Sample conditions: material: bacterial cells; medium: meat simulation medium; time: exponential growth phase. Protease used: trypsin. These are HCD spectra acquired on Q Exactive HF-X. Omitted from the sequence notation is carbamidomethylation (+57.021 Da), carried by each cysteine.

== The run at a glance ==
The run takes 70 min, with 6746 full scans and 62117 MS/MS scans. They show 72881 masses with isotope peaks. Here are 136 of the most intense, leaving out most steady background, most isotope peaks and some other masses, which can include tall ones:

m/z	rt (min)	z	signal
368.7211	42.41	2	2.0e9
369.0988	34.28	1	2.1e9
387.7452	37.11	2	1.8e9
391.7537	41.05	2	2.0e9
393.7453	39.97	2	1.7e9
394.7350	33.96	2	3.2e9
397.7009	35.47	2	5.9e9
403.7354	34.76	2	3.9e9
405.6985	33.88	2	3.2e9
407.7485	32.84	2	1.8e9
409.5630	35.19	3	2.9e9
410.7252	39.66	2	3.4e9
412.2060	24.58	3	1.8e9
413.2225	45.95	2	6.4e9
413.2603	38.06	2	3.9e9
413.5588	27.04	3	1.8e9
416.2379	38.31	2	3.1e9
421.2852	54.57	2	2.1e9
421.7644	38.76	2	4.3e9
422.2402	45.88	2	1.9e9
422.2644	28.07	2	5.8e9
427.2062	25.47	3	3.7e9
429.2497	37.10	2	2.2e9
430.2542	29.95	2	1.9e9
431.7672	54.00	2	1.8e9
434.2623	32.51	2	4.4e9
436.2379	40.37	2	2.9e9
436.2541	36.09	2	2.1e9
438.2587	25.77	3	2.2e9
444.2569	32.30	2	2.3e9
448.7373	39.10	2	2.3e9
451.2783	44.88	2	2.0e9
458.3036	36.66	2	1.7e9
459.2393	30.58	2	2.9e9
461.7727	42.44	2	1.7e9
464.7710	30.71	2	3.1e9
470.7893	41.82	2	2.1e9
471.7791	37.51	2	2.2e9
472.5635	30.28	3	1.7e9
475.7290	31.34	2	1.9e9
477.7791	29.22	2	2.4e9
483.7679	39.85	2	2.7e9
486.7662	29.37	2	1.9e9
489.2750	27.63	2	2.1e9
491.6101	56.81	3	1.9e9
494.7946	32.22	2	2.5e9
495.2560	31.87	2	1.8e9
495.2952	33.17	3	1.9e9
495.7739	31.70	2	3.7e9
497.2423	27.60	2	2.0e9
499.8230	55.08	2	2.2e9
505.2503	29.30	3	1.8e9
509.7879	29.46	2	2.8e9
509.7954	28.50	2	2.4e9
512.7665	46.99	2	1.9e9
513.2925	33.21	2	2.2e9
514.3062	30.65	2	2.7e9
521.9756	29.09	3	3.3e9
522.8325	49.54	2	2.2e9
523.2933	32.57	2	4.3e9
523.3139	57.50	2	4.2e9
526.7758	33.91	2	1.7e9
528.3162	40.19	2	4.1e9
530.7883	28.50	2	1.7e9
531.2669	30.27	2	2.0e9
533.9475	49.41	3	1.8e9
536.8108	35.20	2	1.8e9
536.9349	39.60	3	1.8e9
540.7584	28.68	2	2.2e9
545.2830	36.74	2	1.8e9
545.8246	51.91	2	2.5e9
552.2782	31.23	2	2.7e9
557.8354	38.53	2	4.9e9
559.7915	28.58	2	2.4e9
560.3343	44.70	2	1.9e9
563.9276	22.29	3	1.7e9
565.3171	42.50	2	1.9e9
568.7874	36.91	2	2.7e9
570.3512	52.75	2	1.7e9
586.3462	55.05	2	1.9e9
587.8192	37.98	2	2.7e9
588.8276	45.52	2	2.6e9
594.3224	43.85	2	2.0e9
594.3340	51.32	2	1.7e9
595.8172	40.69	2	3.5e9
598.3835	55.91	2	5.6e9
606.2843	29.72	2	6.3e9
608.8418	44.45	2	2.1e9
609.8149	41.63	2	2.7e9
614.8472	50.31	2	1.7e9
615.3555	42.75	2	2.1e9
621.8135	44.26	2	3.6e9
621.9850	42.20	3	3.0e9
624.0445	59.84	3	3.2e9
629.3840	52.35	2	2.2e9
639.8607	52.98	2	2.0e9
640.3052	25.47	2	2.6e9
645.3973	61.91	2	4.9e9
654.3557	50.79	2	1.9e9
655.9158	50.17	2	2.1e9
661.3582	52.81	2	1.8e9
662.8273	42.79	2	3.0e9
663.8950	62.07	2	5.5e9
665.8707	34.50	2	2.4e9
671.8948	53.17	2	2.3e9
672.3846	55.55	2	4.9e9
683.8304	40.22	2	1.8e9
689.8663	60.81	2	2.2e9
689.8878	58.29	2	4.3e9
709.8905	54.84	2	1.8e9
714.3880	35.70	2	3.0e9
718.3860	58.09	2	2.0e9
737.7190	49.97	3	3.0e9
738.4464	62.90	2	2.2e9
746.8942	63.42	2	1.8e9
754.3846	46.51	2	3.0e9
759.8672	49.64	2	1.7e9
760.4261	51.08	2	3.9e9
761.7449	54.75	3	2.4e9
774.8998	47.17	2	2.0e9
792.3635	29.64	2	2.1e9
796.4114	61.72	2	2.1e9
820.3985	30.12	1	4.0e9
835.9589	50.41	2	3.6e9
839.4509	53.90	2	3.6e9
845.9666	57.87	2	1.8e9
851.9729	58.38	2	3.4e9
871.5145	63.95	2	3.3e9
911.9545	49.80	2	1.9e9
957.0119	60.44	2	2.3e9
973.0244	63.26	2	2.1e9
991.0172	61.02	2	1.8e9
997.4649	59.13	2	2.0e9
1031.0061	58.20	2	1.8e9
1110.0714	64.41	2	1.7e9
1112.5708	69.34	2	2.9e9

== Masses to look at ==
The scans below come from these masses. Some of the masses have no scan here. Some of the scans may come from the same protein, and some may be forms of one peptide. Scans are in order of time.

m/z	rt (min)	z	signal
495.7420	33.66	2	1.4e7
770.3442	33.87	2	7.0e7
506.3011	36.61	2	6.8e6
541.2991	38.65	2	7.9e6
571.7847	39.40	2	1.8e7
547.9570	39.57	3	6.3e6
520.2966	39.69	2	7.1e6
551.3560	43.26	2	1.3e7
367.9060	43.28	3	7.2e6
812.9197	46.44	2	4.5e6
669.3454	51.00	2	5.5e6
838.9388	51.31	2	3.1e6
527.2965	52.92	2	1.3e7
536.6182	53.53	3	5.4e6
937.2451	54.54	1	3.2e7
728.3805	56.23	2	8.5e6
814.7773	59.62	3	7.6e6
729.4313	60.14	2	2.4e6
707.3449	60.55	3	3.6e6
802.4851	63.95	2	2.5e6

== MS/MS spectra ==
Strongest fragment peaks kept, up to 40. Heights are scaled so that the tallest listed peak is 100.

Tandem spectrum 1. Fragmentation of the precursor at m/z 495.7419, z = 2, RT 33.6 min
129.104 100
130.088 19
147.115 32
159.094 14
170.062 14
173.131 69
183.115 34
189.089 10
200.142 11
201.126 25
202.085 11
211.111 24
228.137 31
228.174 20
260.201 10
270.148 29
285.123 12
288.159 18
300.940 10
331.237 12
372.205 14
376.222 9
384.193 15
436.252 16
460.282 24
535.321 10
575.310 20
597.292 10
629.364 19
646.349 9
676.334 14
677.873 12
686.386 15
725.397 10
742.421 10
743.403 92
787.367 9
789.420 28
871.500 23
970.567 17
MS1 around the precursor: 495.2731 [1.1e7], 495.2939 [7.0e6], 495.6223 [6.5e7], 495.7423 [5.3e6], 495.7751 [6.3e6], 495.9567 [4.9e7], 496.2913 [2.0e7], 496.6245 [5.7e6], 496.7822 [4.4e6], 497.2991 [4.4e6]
Labelled peaks:
m/z 676.334: y6
m/z 787.367: y7-NH3
m/z 159.094: immonium W
Peptide: WQVTGEDR
Est. probability: 60%
Source protein: Uncharacterized protein (CKN69_04565, A0A2R8A464), if the peptide is right

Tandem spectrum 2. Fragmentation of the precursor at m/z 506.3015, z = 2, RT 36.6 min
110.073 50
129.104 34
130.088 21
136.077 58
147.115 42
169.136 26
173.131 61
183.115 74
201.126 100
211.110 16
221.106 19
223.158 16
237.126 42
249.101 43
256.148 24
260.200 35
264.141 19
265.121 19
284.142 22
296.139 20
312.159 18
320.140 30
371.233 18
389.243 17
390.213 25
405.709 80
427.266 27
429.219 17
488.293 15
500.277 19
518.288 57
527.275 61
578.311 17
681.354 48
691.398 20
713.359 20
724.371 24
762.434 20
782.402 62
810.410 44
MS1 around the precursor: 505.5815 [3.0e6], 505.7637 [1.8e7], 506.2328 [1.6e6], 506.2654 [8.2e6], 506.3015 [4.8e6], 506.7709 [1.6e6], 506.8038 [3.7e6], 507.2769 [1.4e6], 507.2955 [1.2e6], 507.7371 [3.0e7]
Labelled peaks:
m/z 147.115: y1
m/z 427.266: y7 2+
m/z 296.139: b3
m/z 130.088: y1-NH3
m/z 110.073: immonium H
Peptide: TGHILELTK
Est. probability: 90%
Source protein: Uncharacterized protein (CKN69_04565, A0A2R8A464)

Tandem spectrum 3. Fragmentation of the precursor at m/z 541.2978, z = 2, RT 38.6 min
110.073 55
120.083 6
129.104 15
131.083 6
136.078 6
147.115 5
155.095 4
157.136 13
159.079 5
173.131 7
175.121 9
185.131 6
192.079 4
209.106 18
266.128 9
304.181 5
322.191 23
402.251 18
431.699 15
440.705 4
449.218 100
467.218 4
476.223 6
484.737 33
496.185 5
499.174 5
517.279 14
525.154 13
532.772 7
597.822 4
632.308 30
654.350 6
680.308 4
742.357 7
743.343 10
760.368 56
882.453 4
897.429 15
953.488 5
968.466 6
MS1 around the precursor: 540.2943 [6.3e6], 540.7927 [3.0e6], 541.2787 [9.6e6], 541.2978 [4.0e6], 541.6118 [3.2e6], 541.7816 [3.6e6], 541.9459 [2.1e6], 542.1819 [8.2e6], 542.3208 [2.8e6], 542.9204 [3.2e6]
Labelled peaks:
m/z 147.115: y1
m/z 882.453: y8
m/z 953.488: y9
m/z 760.368: b7-NH3
m/z 532.772: precursor-NH3 2+
m/z 120.083: immonium F
Peptide: KADIAMFSAK
Est. probability: 90%
Source protein: Uncharacterized protein (CKN69_04565, A0A2R8A464)

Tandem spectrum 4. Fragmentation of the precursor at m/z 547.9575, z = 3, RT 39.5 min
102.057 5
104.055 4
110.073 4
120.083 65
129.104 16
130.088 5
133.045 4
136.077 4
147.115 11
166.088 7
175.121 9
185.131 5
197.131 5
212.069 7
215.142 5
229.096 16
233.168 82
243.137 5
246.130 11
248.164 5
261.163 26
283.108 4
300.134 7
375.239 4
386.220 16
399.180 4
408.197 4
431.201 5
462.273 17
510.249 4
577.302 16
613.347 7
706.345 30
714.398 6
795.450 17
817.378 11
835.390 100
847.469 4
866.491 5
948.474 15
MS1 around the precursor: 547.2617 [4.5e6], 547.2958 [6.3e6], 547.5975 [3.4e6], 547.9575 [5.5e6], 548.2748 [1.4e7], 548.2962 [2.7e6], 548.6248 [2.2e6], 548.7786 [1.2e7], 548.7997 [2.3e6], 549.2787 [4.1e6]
Labelled peaks:
m/z 175.121: y1
m/z 386.220: y3
m/z 613.347: y5
m/z 714.398: y6
m/z 399.180: b7-H2O 2+
m/z 110.073: immonium H
m/z 136.077: immonium Y
Peptide: QIAYHDSLTNLPNR
Est. probability: 90%
Source protein: Uncharacterized protein (CKN69_04565, A0A2R8A464)

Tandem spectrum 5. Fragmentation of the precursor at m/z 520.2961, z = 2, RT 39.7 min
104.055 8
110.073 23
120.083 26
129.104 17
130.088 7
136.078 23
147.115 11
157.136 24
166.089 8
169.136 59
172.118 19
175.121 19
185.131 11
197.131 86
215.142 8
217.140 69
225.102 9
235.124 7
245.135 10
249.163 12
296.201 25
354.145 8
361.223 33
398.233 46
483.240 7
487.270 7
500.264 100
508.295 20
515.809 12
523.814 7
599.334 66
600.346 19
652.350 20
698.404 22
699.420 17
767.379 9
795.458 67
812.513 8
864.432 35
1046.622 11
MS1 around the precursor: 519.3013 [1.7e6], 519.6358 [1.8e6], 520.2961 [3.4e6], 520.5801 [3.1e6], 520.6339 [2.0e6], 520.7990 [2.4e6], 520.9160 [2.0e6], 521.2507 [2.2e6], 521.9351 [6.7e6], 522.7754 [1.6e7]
Labelled peaks:
m/z 175.121: y1
m/z 500.264: y4
m/z 599.334: y5
m/z 698.404: y6
m/z 795.458: y7
m/z 398.233: y7 2+
m/z 245.135: b2
m/z 483.240: y4-NH3
m/z 217.140: a2
m/z 169.136: PV-CO internal
m/z 197.131: PV internal
m/z 296.201: PVV internal
m/z 104.055: immonium M
Peptide: MIPVVPNNR
Est. probability: 99%
Source protein: Uncharacterized protein (CKN69_04565, A0A2R8A464)
Apparently also in the isolation window: LNGTQPHIVIGTPGR (3+), giving y5 487.270, y7 699.420, y8 812.513, y10 1046.622

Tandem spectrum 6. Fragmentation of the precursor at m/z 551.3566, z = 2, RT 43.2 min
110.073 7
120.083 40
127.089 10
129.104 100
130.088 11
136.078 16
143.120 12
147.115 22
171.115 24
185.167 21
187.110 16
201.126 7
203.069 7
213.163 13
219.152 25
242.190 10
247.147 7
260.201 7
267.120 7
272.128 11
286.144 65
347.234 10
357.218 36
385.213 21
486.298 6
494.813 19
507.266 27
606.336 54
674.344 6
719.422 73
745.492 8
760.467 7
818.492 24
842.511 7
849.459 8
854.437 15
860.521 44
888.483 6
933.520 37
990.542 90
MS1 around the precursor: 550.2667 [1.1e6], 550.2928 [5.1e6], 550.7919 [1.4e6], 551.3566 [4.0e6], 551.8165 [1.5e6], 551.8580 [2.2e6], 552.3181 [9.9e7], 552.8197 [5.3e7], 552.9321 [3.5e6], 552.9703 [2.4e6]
Labelled peaks:
m/z 147.115: y1
m/z 260.201: y2
m/z 745.492: y7
m/z 860.521: y8
m/z 494.813: y9 2+
m/z 242.190: b2
m/z 357.218: b3
m/z 842.511: b8
m/z 129.104: y1-H2O
m/z 130.088: y1-NH3
m/z 486.298: y9-NH3 2+
Peptide: LKDTSLALLK
Est. probability: 99%
Source protein: Uncharacterized protein (CKN69_04565, A0A2R8A464)

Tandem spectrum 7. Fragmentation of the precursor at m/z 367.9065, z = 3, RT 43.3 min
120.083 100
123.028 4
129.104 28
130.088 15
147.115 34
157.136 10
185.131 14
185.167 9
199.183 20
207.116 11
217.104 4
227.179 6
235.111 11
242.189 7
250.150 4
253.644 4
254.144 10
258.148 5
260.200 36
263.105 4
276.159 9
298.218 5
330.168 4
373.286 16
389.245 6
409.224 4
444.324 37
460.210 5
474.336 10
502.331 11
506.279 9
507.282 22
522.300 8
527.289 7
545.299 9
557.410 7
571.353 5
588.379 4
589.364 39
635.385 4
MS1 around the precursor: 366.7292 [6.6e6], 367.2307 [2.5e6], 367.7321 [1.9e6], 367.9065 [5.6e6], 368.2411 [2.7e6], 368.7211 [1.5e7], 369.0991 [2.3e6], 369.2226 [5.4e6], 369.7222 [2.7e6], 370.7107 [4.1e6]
The same neutral mass as scan 6, in a different charge state and at about the same time. Shared peaks include scan 6's b2, y1 and y2.
Labelled peaks:
m/z 147.115: y1
m/z 260.200: y2
m/z 373.286: y3
m/z 444.324: y4
m/z 557.410: y5
m/z 242.189: b2
m/z 545.299: b5
m/z 129.104: y1-H2O
m/z 130.088: y1-NH3
m/z 527.289: b5-H2O
m/z 298.218: LAL internal
Peptide: LKDTSLALLK
Est. probability: 99%
Source protein: Uncharacterized protein (CKN69_04565, A0A2R8A464)

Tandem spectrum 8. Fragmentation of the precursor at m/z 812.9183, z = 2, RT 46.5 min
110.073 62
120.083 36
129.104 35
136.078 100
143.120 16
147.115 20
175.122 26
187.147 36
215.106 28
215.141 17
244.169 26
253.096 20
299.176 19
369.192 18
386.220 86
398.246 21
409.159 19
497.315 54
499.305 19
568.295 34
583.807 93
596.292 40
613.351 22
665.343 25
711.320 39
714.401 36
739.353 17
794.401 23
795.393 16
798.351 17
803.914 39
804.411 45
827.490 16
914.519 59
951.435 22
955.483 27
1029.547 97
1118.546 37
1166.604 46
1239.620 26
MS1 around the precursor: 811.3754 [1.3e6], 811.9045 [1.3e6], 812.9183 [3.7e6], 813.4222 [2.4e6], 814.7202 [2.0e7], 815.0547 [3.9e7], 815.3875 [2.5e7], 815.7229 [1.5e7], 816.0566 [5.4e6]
Compared with scan 4, the neutral mass is about 17.03 Da lighter. Recurring here: scan 4's y1, y3, y5 and y6.
Labelled peaks:
m/z 175.122: y1
m/z 386.220: y3
m/z 499.305: y4
m/z 613.351: y5
m/z 714.401: y6
m/z 827.490: y7
m/z 914.519: y8
m/z 1029.547: y9
m/z 1166.604: y10
m/z 583.807: y10 2+
m/z 665.343: y11 2+
m/z 596.292: b5
m/z 711.320: b6
m/z 798.351: b7
m/z 1239.620: b11
m/z 369.192: y3-NH3
m/z 568.295: a5
m/z 803.914: precursor-H2O 2+
m/z 804.411: precursor-NH3 2+
m/z 187.147: LT-CO internal
m/z 215.141: LT internal
m/z 253.096: HD internal
m/z 110.073: immonium H
m/z 136.078: immonium Y
Peptide: (pyro)-QIAYHDSLTNLPNR
Est. probability: 99%
Source protein: Uncharacterized protein (CKN69_04565, A0A2R8A464)

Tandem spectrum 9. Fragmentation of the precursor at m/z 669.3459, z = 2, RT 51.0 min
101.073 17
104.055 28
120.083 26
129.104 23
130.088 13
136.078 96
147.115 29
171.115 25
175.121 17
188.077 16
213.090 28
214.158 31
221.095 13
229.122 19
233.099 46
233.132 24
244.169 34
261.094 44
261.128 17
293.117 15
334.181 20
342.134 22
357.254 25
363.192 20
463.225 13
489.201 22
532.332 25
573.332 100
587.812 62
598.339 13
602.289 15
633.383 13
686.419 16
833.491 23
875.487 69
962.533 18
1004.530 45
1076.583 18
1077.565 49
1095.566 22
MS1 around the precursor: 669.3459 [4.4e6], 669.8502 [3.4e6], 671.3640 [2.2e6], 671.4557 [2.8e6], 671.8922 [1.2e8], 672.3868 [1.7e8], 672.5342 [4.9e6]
Labelled peaks:
m/z 147.115: y1
m/z 363.192: y3
m/z 573.332: y5
m/z 686.419: y6
m/z 833.491: y7
m/z 962.533: y8
m/z 1077.565: y9
m/z 587.812: y10 2+
m/z 261.128: b2
m/z 129.104: y1-H2O
m/z 130.088: y1-NH3
m/z 233.132: a2
m/z 213.090: PD internal
m/z 342.134: PDE internal
m/z 489.201: PDEF internal
m/z 602.289: PDEFI internal
m/z 120.083: immonium F
m/z 136.078: immonium Y
Peptide: YPDEFIPLSEK
Est. probability: 99%
Source protein: Uncharacterized protein (CKN69_04565, A0A2R8A464)

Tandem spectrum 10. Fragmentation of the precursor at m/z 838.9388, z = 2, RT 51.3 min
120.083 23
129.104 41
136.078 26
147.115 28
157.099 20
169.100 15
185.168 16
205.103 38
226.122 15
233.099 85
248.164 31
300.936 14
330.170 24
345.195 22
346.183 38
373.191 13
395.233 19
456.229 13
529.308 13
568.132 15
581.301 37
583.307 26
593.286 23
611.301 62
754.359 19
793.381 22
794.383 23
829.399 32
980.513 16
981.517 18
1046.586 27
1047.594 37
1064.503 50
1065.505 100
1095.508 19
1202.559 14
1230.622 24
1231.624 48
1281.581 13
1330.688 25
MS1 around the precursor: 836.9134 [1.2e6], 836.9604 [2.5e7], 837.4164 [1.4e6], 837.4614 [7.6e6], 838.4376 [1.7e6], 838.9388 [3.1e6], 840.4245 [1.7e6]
Labelled peaks:
m/z 147.115: y1
m/z 980.513: y8
m/z 1230.622: y10
m/z 233.099: b2
m/z 346.183: b3
m/z 129.104: y1-H2O
m/z 205.103: a2
m/z 136.078: immonium Y
m/z 981.517: y8 13C
m/z 1231.624: y10 13C
Peptide: TMIVSYSDYQVQLK picked at isotope +2
Est. probability: 75%
Source protein: Uncharacterized protein (CKN69_04565, A0A2R8A464), if the peptide is right

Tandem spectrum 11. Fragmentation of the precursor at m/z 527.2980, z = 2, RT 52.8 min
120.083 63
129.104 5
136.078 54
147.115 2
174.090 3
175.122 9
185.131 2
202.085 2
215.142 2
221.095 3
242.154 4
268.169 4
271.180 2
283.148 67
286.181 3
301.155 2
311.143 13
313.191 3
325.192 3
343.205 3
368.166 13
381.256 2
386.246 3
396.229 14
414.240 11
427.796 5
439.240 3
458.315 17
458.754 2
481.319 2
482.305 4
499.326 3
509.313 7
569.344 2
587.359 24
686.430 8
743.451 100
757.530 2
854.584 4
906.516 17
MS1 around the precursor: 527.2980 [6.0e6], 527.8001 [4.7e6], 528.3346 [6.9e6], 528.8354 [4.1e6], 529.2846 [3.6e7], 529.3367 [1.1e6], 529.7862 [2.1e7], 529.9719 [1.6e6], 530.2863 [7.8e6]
Labelled peaks:
m/z 175.122: y1
m/z 458.315: y4
m/z 587.359: y5
m/z 686.430: y6
m/z 743.451: y7
m/z 906.516: y8
m/z 311.143: b2
m/z 368.166: b3
m/z 271.180: y2-NH3
m/z 569.344: y5-H2O
m/z 283.148: a2
m/z 221.095: YG internal
m/z 120.083: immonium F
m/z 136.078: immonium Y
Peptide: FYGVEGLIR
Est. probability: 99%
Source protein: Uncharacterized protein (CKN69_04565, A0A2R8A464)

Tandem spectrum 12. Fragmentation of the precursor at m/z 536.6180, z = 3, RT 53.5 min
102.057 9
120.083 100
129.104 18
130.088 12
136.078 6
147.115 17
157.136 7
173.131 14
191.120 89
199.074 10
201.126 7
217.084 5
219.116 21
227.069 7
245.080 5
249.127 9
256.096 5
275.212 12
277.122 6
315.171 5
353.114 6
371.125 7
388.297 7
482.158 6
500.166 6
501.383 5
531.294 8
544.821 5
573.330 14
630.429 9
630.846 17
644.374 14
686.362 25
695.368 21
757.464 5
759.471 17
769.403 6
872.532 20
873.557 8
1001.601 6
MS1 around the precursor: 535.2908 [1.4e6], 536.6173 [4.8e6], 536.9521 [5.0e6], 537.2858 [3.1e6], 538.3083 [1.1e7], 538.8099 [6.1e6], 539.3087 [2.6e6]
Labelled peaks:
m/z 147.115: y1
m/z 275.212: y2
m/z 388.297: y3
m/z 501.383: y4
m/z 630.429: y5
m/z 759.471: y6
m/z 1001.601: y8
m/z 544.821: y9 2+
m/z 573.330: y10 2+
m/z 630.846: y11 2+
m/z 695.368: y12 2+
m/z 219.116: b2
m/z 129.104: y1-H2O
m/z 130.088: y1-NH3
m/z 686.362: y12-H2O 2+
m/z 191.120: a2
m/z 199.074: SE-H2O internal
m/z 217.084: SE internal
m/z 227.069: ED-H2O internal
m/z 245.080: ED internal
m/z 249.127: FE-CO internal
m/z 277.122: FE internal
m/z 102.057: immonium E
m/z 120.083: immonium F
Peptide: AFEDGSELEELLKK
Est. probability: 99%
Source protein: Uncharacterized protein (CKN69_04565, A0A2R8A464)

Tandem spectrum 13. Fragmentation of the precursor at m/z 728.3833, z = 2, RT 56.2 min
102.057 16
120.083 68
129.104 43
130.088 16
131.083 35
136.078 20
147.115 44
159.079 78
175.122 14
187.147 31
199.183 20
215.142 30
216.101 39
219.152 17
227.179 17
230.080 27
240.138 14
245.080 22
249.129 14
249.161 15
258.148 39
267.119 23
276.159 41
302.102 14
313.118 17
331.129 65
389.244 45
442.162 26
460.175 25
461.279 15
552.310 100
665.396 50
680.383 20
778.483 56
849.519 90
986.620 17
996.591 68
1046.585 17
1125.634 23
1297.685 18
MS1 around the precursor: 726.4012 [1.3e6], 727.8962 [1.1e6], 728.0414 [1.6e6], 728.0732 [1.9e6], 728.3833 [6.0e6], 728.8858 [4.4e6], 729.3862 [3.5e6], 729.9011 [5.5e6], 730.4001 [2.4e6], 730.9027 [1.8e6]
Labelled peaks:
m/z 147.115: y1
m/z 276.159: y2
m/z 389.244: y3
m/z 552.310: y4
m/z 665.396: y5
m/z 778.483: y6
m/z 849.519: y7
m/z 996.591: y8
m/z 1125.634: y9
m/z 1297.685: y11
m/z 159.079: b2
m/z 216.101: b3
m/z 331.129: b4
m/z 460.175: b5
m/z 129.104: y1-H2O
m/z 130.088: y1-NH3
m/z 258.148: y2-H2O
m/z 313.118: b4-H2O
m/z 442.162: b5-H2O
m/z 131.083: a2
m/z 199.183: LI-CO internal
m/z 227.179: LI internal
m/z 230.080: GGD internal
m/z 245.080: DE internal
m/z 302.102: GDE internal
m/z 461.279: ALIY internal
m/z 102.057: immonium E
m/z 120.083: immonium F
m/z 136.078: immonium Y
Peptide: TGGDEFALIYIEK
Est. probability: 99%
Source protein: Uncharacterized protein (CKN69_04565, A0A2R8A464)

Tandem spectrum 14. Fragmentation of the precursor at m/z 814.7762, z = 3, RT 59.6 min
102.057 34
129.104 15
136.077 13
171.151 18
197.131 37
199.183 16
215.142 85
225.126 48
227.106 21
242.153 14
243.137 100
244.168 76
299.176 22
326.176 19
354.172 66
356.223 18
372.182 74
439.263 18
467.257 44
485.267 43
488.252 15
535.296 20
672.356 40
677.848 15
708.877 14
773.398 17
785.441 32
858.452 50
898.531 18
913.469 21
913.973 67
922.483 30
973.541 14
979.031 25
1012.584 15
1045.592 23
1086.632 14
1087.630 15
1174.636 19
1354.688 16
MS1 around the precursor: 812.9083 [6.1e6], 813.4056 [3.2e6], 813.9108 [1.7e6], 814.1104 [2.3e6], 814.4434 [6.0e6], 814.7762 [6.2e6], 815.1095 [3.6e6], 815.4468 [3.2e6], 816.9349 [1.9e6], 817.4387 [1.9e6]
Labelled peaks:
m/z 244.168: y2
m/z 535.296: y4
m/z 672.356: y5
m/z 785.441: y6
m/z 898.531: y7
m/z 1045.592: y8
m/z 1174.636: y9
m/z 708.877: y11 2+
m/z 773.398: y12 2+
m/z 858.452: y14 2+
m/z 922.483: y15 2+
m/z 979.031: y16 2+
m/z 243.137: b2
m/z 372.182: b3
m/z 485.267: b4
m/z 129.104: y1-H2O
m/z 913.469: y15-H2O 2+
m/z 913.973: y15-NH3 2+
m/z 225.126: b2-H2O
m/z 354.172: b3-H2O
m/z 467.257: b4-H2O
m/z 102.057: a1
m/z 215.142: a2
m/z 242.153: IQ internal
m/z 299.176: IQG internal
m/z 356.223: LEL internal
m/z 136.077: immonium Y
Peptide: ELELIQGIENQEFILHYQPK picked at isotope +1
Est. probability: 99%
Source protein: Uncharacterized protein (CKN69_04565, A0A2R8A464)

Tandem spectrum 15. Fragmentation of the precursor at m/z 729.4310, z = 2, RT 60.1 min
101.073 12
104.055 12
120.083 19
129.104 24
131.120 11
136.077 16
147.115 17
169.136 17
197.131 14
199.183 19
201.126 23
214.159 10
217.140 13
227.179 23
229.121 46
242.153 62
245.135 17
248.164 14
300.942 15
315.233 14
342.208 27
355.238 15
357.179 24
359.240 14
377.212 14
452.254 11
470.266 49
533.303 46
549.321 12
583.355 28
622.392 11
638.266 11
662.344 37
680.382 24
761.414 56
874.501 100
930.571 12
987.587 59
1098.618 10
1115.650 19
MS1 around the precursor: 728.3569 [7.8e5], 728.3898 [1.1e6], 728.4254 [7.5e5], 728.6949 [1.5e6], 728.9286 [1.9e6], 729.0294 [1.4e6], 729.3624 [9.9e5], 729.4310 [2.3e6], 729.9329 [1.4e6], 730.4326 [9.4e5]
Labelled peaks:
m/z 147.115: y1
m/z 248.164: y2
m/z 377.212: y3
m/z 533.303: y5
m/z 662.344: y6
m/z 761.414: y7
m/z 874.501: y8
m/z 987.587: y9
m/z 1115.650: y10
m/z 229.121: b2
m/z 342.208: b3
m/z 470.266: b4
m/z 583.355: b5
m/z 129.104: y1-H2O
m/z 1098.618: y10-NH3
m/z 549.321: y10-H2O 2+
m/z 452.254: b4-H2O
m/z 201.126: a2
m/z 199.183: II-CO internal
m/z 214.159: LQ-CO internal
m/z 227.179: II internal
m/z 242.153: LQ internal
m/z 355.238: LQI internal
m/z 357.179: DLQ internal
m/z 101.073: immonium Q
Peptide: LDLQIIVEGVETK picked at isotope +1
Est. probability: 99%
Source protein: Uncharacterized protein (CKN69_04565, A0A2R8A464)

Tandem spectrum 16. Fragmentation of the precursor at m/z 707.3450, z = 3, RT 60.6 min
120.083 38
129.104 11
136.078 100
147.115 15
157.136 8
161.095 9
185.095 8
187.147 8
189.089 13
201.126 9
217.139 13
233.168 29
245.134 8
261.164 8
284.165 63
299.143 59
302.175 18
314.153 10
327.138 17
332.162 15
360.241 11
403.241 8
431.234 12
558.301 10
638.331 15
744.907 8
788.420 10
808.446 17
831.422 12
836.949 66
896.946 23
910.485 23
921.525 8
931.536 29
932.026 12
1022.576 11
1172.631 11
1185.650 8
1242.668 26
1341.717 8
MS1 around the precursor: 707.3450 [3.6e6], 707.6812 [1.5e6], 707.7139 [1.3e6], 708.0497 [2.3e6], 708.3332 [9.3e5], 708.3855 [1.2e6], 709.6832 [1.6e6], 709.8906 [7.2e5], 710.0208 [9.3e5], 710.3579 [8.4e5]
Labelled peaks:
m/z 147.115: y1
m/z 831.422: y13 2+
m/z 896.946: y14 2+
m/z 327.138: b2
m/z 299.143: a2
m/z 120.083: immonium F
m/z 136.078: immonium Y
Peptide: YYMNEFVHQELELFEK picked at isotope +1
Est. probability: 15%
Also possible: YYMNEFVHQELEIFEK picked at isotope +1 (confidence 15%)
These differ only by I and L, which have the same mass.
Source protein: Uncharacterized protein (CKN69_04565, A0A2R8A464), if the peptide is right

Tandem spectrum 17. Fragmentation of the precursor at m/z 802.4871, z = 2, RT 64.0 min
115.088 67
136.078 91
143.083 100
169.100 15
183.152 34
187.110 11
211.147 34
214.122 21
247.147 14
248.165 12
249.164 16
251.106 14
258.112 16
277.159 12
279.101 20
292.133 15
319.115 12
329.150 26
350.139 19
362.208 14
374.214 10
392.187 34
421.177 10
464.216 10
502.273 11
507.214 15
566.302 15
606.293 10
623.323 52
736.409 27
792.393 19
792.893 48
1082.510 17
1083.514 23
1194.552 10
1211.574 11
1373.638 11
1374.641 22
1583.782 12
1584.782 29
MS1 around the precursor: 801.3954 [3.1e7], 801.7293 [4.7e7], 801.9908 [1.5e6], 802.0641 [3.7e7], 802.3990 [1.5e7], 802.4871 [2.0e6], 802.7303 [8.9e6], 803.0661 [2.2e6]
Labelled peaks: nothing assigned
Peptide: unassigned

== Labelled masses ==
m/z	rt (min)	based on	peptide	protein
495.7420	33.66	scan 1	WQVTGEDR (uncertain)	Uncharacterized protein (A0A2R8A464), if the peptide is right
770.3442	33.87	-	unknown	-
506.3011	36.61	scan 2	TGHILELTK	Uncharacterized protein (A0A2R8A464)
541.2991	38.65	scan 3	KADIAMFSAK	Uncharacterized protein (A0A2R8A464)
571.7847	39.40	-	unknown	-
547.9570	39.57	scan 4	QIAYHDSLTNLPNR	Uncharacterized protein (A0A2R8A464)
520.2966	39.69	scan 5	MIPVVPNNR	Uncharacterized protein (A0A2R8A464)
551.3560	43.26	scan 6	LKDTSLALLK	Uncharacterized protein (A0A2R8A464)
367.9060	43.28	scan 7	LKDTSLALLK	Uncharacterized protein (A0A2R8A464)
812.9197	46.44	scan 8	(pyro)-QIAYHDSLTNLPNR	Uncharacterized protein (A0A2R8A464)
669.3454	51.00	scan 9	YPDEFIPLSEK	Uncharacterized protein (A0A2R8A464)
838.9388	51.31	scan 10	TMIVSYSDYQVQLK picked at isotope +2 (uncertain)	Uncharacterized protein (A0A2R8A464), if the peptide is right
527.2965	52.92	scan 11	FYGVEGLIR	Uncharacterized protein (A0A2R8A464)
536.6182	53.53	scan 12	AFEDGSELEELLKK	Uncharacterized protein (A0A2R8A464)
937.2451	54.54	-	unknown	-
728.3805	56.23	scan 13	TGGDEFALIYIEK	Uncharacterized protein (A0A2R8A464)
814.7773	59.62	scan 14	ELELIQGIENQEFILHYQPK picked at isotope +1	Uncharacterized protein (A0A2R8A464)
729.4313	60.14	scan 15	LDLQIIVEGVETK picked at isotope +1	Uncharacterized protein (A0A2R8A464)
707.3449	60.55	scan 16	YYMNEFVHQELELFEK picked at isotope +1 (only a guess)	Uncharacterized protein (A0A2R8A464), if the peptide is right
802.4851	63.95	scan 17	unknown	-

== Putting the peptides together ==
- Scans 2, 3, 4, 5, 6, 7, 8, 9, 11, 12, 13, 14 and 15: 11 peptides of Uncharacterized protein (CKN69_04565, A0A2R8A464). These scans cover residues 244-253, 337-345, 369-382, 454-466, 504-526, 554-573, 581-589, 600-619 and 756-768 of its 803 residues. Scans 1, 10 and 16 may belong here too.